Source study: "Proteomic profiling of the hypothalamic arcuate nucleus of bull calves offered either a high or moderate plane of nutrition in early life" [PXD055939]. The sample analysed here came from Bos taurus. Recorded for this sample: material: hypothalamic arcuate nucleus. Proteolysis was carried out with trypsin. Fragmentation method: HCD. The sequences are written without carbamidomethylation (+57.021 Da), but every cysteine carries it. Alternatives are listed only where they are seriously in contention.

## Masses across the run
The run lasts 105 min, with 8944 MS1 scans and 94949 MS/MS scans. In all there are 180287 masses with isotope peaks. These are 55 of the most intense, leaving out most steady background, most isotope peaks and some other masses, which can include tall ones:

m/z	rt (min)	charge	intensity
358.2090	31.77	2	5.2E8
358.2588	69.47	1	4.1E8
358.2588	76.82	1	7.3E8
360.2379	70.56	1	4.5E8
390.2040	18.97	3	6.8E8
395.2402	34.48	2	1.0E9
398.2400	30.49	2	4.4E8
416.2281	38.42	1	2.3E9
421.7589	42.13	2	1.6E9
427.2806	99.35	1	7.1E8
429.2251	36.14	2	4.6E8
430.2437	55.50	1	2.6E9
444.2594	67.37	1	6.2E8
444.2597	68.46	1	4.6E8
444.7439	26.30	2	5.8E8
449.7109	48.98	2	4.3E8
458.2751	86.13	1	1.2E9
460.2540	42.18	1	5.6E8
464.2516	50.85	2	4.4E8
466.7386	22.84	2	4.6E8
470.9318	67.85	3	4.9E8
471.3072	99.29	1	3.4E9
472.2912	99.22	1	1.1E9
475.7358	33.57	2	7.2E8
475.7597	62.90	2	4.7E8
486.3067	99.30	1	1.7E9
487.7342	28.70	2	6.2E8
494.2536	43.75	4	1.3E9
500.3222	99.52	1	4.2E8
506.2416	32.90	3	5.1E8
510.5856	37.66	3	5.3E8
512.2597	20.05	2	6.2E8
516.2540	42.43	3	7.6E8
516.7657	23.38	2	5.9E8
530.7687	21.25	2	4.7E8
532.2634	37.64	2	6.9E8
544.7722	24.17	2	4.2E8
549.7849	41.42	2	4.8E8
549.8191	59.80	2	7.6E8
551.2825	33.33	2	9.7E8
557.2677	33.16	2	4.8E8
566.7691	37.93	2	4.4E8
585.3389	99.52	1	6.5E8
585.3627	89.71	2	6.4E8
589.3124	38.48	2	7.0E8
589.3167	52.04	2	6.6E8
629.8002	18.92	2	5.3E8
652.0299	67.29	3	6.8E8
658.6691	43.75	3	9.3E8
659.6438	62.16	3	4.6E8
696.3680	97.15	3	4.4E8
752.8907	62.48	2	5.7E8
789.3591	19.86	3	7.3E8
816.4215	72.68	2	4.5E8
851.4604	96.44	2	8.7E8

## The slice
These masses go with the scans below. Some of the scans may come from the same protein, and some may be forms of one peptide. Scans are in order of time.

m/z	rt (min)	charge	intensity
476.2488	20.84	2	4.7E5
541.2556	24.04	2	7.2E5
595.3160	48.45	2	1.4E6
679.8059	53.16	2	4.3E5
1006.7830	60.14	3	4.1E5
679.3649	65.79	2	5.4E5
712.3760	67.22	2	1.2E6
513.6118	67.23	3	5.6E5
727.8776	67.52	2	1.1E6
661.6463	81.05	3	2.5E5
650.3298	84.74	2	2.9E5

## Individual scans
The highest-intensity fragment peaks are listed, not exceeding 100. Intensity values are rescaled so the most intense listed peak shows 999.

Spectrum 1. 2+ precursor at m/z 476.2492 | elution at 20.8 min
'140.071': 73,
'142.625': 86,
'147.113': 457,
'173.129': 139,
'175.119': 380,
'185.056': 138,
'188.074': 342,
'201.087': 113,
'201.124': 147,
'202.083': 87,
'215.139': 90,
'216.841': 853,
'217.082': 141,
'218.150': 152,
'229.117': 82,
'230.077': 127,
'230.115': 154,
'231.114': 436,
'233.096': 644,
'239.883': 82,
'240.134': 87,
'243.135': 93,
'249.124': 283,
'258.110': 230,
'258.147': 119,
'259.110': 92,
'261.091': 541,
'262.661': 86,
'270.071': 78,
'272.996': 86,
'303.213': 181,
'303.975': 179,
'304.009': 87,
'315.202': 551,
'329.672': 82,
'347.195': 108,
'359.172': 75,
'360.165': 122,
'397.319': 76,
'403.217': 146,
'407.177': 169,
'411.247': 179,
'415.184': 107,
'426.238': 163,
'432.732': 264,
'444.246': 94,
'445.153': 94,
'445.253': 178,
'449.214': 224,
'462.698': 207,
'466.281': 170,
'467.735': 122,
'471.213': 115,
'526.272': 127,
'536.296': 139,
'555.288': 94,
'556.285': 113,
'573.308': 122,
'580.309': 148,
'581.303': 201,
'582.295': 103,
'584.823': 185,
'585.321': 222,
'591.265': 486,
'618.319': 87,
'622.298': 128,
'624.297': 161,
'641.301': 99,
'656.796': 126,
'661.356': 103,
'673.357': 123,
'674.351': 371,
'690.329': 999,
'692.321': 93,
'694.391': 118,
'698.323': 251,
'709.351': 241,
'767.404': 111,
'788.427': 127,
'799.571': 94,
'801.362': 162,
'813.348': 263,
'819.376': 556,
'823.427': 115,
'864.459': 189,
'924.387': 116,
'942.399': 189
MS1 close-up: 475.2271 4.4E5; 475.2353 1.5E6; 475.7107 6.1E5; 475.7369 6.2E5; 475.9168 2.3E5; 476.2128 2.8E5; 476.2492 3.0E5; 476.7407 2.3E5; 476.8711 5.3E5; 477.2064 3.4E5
Annotated peaks: 147.113 y1, 303.213 y2, 466.281 y3, 581.303 y4, 694.391 y5, 823.427 y6, 258.110 b3, 403.217 y6-H2O++, 230.115 a3, 467.735 p-NH3++
What it could be:
1. GAELDYRK	0.90
Protein: Tubulin-specific chaperone E (TBCE, Q32KS0)
Apparently also in the isolation window: NDGSLEDGDDVHR, charge 3, m/z 476.87; its peaks: 175.119 y1, 230.077 b2, 411.247 y3, 526.272 y4, 641.301 y5, 698.323 y6, 813.348 y7

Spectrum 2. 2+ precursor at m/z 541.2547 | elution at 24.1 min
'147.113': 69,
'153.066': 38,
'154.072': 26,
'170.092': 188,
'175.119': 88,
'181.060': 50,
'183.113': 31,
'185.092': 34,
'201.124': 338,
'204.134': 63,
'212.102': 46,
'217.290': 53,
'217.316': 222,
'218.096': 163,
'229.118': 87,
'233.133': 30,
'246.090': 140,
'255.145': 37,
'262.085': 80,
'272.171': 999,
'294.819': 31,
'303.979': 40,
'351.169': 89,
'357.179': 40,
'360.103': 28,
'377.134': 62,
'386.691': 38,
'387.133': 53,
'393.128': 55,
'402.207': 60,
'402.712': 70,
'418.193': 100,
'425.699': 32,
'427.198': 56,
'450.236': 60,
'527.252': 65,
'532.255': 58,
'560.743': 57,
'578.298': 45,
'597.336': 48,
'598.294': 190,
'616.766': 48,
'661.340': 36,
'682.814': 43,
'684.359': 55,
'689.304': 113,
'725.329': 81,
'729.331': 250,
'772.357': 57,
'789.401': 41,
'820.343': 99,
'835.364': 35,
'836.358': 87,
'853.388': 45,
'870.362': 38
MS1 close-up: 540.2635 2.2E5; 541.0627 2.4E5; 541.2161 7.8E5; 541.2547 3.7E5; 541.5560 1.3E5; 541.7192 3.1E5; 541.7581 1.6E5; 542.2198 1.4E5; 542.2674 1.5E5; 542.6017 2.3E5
Annotated peaks: 147.113 y1, 204.134 y2, 351.169 y3, 450.236 y4, 578.298 y5, 725.329 y6, 853.388 y7, 427.198 y7++, 229.118 b2, 357.179 b3, 836.358 y7-NH3, 201.124 a2, 532.255 p-H2O++
What it could be:
1. DIQM[Oxidation]QVM[Oxidation]GK	0.99
Protein: Adenylyl cyclase-associated protein (CAP2, A0A3Q1MG38)

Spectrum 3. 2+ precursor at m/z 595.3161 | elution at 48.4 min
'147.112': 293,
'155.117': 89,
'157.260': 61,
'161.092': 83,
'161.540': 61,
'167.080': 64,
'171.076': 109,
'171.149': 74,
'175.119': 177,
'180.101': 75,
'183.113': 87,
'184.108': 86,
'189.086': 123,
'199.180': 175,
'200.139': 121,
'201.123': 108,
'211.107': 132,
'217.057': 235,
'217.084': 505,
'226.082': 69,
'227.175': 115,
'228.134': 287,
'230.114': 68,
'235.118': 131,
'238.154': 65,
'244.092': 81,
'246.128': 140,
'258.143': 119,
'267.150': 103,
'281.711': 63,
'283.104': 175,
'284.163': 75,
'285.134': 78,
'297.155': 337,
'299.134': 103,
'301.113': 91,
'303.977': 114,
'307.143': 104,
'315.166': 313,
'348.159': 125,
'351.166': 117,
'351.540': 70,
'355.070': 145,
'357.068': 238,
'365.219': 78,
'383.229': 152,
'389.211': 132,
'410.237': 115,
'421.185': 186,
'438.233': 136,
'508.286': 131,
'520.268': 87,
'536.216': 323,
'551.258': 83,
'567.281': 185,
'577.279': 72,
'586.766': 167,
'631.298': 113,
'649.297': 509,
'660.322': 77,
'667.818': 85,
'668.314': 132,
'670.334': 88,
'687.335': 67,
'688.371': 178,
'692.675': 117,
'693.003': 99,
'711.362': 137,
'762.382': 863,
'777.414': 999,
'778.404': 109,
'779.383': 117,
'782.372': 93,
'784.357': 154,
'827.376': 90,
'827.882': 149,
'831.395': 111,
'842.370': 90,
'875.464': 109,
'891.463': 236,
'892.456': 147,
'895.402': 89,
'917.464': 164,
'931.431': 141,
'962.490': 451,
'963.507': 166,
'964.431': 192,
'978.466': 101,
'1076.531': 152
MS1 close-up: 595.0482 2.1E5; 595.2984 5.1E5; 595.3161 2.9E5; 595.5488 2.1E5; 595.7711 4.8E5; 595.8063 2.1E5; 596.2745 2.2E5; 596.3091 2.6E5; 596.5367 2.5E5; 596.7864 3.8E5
Annotated peaks: 147.112 y1, 307.143 y2, 421.185 y3, 536.216 y4, 649.297 y5, 762.382 y6, 875.464 y7, 438.233 y7++, 962.490 y8, 1076.531 y9, 228.134 b2, 315.166 b3, 211.107 b2-NH3, 297.155 b3-H2O, 410.237 b4-H2O, 200.139 a2
What it could be:
1. INSIIIDNCK	0.99
Protein: Adenylyl cyclase-associated protein (CAP2, A0A3Q1MG38)

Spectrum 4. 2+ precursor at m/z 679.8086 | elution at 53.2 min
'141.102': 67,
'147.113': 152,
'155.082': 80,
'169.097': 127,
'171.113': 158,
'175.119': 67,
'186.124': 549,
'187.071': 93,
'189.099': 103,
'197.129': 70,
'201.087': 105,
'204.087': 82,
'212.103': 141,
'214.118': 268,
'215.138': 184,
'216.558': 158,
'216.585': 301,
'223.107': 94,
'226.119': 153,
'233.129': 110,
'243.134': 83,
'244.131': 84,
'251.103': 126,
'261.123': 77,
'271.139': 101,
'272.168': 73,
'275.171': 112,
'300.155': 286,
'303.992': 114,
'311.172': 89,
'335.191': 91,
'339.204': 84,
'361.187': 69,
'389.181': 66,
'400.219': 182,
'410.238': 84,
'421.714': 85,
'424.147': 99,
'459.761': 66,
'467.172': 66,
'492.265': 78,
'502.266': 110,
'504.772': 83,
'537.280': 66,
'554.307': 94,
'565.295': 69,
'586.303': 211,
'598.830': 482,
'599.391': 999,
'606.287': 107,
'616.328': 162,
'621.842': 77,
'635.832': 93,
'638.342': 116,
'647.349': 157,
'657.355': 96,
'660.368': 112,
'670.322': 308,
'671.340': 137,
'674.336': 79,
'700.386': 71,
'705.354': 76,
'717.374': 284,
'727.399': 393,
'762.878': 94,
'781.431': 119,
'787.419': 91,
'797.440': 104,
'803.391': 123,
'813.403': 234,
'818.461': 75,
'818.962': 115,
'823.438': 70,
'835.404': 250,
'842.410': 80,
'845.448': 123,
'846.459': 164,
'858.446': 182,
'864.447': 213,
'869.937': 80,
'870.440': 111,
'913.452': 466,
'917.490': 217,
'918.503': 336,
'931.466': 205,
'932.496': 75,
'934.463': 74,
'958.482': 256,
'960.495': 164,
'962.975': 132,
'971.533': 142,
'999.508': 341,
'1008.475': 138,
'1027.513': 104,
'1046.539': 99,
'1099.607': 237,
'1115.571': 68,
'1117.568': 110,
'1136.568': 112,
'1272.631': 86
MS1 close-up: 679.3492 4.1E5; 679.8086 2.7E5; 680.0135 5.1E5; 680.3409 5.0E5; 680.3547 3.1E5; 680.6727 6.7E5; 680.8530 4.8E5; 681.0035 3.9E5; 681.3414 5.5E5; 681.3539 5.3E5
Annotated peaks: 147.113 y1, 335.191 y3, 660.368 y6, 717.374 y7, 864.447 y8, 1027.513 y9
What it could be:
1. GGGCYFGPDITSK	0.90
Protein: Serine/threonine-protein phosphatase with EF-hands (PPEF1, F1MBQ1)
Apparently also in the isolation window: LGELTM[Oxidation]QLHPVADSSPAGAK, charge 3, m/z 680.01; its peaks: 171.113 b2, 275.171 y3, 300.155 b3, 803.391 y9, 999.508 y11, 1136.568 y12

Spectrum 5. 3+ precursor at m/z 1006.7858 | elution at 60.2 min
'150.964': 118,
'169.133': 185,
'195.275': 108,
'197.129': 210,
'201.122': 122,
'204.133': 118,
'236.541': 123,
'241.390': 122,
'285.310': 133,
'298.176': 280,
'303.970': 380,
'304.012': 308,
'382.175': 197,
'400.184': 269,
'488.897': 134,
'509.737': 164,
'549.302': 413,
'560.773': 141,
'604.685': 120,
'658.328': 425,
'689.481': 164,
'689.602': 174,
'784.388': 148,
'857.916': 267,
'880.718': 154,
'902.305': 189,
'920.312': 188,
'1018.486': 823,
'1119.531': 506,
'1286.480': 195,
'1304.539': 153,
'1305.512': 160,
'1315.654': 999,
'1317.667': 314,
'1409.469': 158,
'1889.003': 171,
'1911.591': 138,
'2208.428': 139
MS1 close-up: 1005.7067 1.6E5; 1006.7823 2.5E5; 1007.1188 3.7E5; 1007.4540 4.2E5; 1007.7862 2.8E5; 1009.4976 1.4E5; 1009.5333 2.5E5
Annotated peaks: 204.133 y2, 549.302 y5, 1018.486 y9, 509.737 y9++, 1119.531 y10, 1315.654 y12, 658.328 y12++, 857.916 y16++, 920.312 b9, 902.305 b9-H2O, 1286.480 b13-H2O, 169.133 internal-PV-CO, 197.129 internal-PV, 201.122 internal-LS, 298.176 internal-SPL, 400.184 internal-PSSQ
What it could be:
1. EEGDASEDSPLSSPSSQPVTPDEQPTFGK	0.90
Protein: Ermin (ERMN, Q3ZBR9)

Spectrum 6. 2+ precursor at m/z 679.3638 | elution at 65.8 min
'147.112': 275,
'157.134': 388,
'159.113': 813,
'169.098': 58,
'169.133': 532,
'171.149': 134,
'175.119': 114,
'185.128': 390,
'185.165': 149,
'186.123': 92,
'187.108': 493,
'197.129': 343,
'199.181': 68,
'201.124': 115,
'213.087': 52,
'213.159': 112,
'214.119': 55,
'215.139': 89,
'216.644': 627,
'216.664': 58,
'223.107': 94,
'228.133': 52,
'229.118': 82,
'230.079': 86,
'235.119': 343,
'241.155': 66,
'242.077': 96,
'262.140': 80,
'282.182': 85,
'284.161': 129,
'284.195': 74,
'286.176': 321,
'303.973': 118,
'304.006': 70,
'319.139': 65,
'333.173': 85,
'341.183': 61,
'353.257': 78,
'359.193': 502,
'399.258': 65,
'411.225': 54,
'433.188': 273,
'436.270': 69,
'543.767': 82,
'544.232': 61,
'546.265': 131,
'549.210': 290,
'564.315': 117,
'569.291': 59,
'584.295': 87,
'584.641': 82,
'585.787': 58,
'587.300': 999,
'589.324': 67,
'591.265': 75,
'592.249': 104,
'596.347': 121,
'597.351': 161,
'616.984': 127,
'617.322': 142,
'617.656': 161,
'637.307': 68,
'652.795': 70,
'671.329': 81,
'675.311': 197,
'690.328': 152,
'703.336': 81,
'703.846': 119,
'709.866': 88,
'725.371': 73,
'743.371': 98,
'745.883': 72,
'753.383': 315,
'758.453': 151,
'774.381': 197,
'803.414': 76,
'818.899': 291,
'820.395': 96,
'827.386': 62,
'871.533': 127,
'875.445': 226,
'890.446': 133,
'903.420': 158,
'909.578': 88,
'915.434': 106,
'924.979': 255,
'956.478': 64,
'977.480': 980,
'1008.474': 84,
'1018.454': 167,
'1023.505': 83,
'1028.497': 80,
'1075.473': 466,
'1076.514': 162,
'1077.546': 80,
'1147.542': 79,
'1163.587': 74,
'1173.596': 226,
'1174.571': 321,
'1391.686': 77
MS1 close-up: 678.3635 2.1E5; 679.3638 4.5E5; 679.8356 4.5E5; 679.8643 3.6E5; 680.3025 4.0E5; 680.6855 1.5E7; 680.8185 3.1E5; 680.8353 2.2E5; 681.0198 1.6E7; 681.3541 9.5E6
Annotated peaks: 147.112 y1, 333.173 y3, 591.265 y5, 690.328 y6, 803.414 y7, 890.446 y8, 977.480 y9, 1173.596 y11, 587.300 y11++, 185.128 b2, 282.182 b3, 157.134 a2, 284.161 internal-PVS
What it could be:
1. ALPVSSLVEEGEK	0.99
Protein: Dmx like 1 (DMXL1, G3N2J7)
Apparently also in the isolation window: SVVLMSHLGRPDGVPMPDK, charge 3, m/z 679.02; its peaks: 187.108 b2, 262.140 y2, 286.176 b3, 359.193 y3, 399.258 b4, 743.371 y7

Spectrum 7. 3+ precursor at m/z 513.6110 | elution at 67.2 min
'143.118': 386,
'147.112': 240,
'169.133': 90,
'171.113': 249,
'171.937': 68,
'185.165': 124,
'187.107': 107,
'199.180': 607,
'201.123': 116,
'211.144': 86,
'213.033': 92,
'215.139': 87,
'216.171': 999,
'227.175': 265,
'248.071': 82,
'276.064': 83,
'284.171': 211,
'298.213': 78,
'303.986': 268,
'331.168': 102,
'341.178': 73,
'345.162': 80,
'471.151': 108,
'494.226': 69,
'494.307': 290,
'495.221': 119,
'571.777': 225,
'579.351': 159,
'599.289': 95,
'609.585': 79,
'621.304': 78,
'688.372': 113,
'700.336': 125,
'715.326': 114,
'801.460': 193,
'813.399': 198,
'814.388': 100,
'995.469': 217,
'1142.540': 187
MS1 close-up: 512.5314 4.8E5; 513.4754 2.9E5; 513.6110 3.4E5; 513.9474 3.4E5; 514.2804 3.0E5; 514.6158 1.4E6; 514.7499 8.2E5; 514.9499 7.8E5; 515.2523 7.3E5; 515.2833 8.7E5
Annotated peaks: 147.112 y1, 284.171 y2, 494.307 y4, 995.469 y8, 1142.540 y9, 571.777 y9++, 621.304 y10++, 227.175 b2, 298.213 b3, 199.180 a2
What it could be:
1. LIAVFDEQEPLHK	0.99
Protein: Partitioning defective 3 homolog B (PARD3B, A0AAA9TQ53)

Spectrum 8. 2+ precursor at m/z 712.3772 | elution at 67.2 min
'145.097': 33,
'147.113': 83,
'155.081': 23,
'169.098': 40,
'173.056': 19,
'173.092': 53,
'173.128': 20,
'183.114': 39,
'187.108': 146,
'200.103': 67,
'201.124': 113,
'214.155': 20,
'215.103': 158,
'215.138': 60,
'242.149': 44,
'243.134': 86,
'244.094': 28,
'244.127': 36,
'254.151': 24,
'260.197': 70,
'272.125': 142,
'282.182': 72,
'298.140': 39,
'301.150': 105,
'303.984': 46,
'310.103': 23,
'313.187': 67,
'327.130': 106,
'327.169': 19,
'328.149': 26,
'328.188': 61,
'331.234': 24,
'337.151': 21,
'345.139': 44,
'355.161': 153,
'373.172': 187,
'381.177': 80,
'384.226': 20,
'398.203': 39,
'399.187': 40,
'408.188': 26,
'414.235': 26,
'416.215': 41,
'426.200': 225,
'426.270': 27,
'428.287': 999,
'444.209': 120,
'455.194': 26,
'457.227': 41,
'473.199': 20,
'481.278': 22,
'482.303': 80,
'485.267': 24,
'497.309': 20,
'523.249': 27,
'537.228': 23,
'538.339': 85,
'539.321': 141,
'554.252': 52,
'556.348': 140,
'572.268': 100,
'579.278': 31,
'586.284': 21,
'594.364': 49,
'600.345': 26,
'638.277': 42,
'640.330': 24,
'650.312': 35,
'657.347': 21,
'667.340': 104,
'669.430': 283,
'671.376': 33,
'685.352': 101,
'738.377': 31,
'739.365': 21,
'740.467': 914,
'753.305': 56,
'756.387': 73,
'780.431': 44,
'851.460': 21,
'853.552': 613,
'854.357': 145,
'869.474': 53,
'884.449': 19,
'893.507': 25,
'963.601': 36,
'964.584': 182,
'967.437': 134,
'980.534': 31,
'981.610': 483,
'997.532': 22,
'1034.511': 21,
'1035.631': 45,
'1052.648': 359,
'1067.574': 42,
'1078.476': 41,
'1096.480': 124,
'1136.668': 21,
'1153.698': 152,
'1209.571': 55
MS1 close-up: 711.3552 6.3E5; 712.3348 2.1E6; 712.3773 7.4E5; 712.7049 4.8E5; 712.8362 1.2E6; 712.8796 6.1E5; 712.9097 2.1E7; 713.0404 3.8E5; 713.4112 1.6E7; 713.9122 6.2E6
Annotated peaks: 667.340 y5, 780.431 y6, 893.507 y7, 980.534 y8, 1067.574 y9, 444.209 b4, 650.312 y5-NH3, 426.200 b4-H2O, 201.124 a2, 416.215 a4
What it could be:
1. EVQSSLIETVYR	0.90
Protein: Serine/threonine-protein phosphatase with EF-hands (PPEF1, F1MBQ1)
Apparently also in the isolation window: GDVTAQIALQPALK, charge 2, m/z 712.91; its peaks: 147.113 y1, 173.056 b2, 260.197 y2, 272.125 b3, 331.234 y3, 373.172 b4, 428.287 y4, 556.348 y5, 572.268 b6, 669.430 y6, 685.352 b7, 740.467 y7, 756.387 b8, 853.552 y8, 869.474 b9, 981.610 y9, 997.532 b10, 1052.648 y10, 1153.698 y11

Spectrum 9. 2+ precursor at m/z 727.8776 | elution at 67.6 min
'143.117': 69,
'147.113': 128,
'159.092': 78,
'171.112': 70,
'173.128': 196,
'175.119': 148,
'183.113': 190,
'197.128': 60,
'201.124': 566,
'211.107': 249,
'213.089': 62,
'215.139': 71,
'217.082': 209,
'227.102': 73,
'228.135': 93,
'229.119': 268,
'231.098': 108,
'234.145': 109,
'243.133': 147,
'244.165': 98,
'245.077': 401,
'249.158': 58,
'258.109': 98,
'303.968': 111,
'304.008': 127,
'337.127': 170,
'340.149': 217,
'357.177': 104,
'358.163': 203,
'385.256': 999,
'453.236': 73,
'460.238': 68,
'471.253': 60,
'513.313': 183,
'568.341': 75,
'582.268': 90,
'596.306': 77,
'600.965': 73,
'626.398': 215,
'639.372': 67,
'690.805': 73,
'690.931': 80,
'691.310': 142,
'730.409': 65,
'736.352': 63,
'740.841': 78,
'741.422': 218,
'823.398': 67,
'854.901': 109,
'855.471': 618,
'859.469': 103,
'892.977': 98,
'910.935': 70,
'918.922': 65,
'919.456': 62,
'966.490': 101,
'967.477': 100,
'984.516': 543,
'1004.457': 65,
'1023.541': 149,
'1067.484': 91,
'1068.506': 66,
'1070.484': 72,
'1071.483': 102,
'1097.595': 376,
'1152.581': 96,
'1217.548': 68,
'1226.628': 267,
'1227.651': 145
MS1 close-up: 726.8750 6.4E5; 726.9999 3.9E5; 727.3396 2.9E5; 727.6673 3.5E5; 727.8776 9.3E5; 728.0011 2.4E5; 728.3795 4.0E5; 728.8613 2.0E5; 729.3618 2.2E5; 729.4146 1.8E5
Annotated peaks: 175.119 y1, 385.256 y3, 513.313 y4, 626.398 y5, 741.422 y6, 855.471 y7, 984.516 y8, 1097.595 y9, 1226.628 y10, 229.119 b2, 358.163 b3, 471.253 b4, 1070.484 b9, 966.490 y8-H2O, 967.477 y8-NH3, 211.107 b2-H2O, 340.149 b3-H2O, 453.236 b4-H2O, 582.268 b5-H2O, 201.124 a2, 215.139 internal-EL-CO, 243.133 internal-EL, 357.177 internal-LEN
What it could be:
1. EVELENDLQPLR	0.99
Protein: Tubulin-specific chaperone E (TBCE, Q32KS0)

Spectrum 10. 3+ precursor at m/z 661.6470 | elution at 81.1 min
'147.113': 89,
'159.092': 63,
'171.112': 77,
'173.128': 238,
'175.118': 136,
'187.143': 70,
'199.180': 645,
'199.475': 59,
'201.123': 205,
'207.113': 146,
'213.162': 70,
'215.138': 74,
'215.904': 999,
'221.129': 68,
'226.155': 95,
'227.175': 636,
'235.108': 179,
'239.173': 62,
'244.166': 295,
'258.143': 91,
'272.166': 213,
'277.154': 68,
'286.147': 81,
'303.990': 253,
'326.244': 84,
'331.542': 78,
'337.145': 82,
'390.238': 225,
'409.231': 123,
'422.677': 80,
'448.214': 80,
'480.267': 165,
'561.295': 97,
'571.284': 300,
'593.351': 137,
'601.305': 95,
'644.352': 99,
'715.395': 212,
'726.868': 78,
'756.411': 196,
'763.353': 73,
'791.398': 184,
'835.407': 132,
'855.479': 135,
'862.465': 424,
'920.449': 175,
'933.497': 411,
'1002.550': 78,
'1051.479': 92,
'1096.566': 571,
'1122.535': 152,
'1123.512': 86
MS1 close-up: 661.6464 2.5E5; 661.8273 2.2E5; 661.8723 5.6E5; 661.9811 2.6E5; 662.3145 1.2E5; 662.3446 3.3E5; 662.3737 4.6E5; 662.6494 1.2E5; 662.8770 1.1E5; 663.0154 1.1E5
Annotated peaks: 175.118 y1, 409.231 y3, 480.267 y4, 593.351 y5, 756.411 y6, 855.479 y7, 1002.550 y8, 726.868 y12++, 791.398 y13++
What it could be:
1. QSEGETDFSFVYLAHPR	0.90
Protein: Dmx like 1 (DMXL1, G3N2J7)
Apparently also in the isolation window: LLYAFAEATVPK, charge 2, m/z 661.87; its peaks: 147.113 y1, 227.175 b2, 244.166 y2, 390.238 b3, 715.395 y7, 862.465 y8, 933.497 y9, 1096.566 y10

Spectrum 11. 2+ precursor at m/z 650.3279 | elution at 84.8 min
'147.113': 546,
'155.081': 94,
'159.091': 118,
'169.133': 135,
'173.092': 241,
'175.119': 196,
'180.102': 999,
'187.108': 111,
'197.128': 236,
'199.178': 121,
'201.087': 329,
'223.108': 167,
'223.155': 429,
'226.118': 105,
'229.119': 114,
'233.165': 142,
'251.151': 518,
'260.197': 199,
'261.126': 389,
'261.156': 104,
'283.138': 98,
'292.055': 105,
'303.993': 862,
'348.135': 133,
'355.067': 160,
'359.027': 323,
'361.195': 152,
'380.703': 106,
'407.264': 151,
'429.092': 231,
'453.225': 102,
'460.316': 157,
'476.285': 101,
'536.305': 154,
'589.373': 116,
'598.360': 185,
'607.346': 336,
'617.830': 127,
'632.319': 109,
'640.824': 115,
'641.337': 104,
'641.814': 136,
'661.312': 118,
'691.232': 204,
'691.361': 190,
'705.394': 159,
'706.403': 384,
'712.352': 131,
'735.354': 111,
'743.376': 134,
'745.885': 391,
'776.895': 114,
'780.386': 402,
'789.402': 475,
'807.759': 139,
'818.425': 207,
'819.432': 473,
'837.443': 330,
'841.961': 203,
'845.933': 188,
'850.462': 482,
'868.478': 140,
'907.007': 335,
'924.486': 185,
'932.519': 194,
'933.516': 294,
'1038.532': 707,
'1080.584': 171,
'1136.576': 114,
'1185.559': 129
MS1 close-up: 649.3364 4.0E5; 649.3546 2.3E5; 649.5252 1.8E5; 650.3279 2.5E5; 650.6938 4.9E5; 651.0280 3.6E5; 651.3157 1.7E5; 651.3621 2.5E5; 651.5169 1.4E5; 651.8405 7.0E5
Annotated peaks: 147.113 y1, 260.197 y2, 407.264 y3, 536.305 y4, 607.346 y5, 706.403 y6, 837.443 y7, 924.486 y8, 1038.532 y9, 1185.559 y10, 261.126 b2, 819.432 y7-H2O, 197.128 b2-CH4SO, 617.830 p-CH4SO++, 640.824 p-H2O++
What it could be:
1. LM[Oxidation]NSMVAEFLK isolated at M+1	0.99
Protein: Adenylyl cyclase-associated protein (CAP2, A0A3Q1MG38)

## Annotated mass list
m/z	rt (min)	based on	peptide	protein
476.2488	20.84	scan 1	GAELDYRK	TBCE
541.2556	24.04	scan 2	DIQM[Oxidation]QVM[Oxidation]GK	CAP2
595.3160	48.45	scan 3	INSIIIDNCK	CAP2
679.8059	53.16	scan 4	GGGCYFGPDITSK	PPEF1
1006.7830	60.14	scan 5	EEGDASEDSPLSSPSSQPVTPDEQPTFGK	ERMN
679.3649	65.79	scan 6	ALPVSSLVEEGEK	DMXL1
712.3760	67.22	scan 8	EVQSSLIETVYR	PPEF1
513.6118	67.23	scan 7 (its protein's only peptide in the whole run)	LIAVFDEQEPLHK	PARD3B (rests on one peptide)
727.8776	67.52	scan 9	EVELENDLQPLR	TBCE
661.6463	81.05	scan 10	QSEGETDFSFVYLAHPR	DMXL1
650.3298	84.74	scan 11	LM[Oxidation]NSMVAEFLK isolated at M+1	CAP2

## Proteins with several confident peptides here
- Scans 1 and 9: 2 peptides of Tubulin-specific chaperone E (TBCE, Q32KS0). These scans cover residues 381-388 and 503-514 of its 528 residues.
- Scans 2, 3 and 11: 3 peptides of Adenylyl cyclase-associated protein (CAP2, A0A3Q1MG38). These scans cover residues 59-69, 377-386 and 406-414 of its 493 residues.
- Scans 4 and 8: 2 peptides of Serine/threonine-protein phosphatase with EF-hands (PPEF1, F1MBQ1). These scans cover residues 383-395 and 561-572 of its 658 residues.
- Scans 6 and 10: 2 peptides of Dmx like 1 (DMXL1, G3N2J7). These scans cover residues 216-232 and 2377-2389 of its 3045 residues.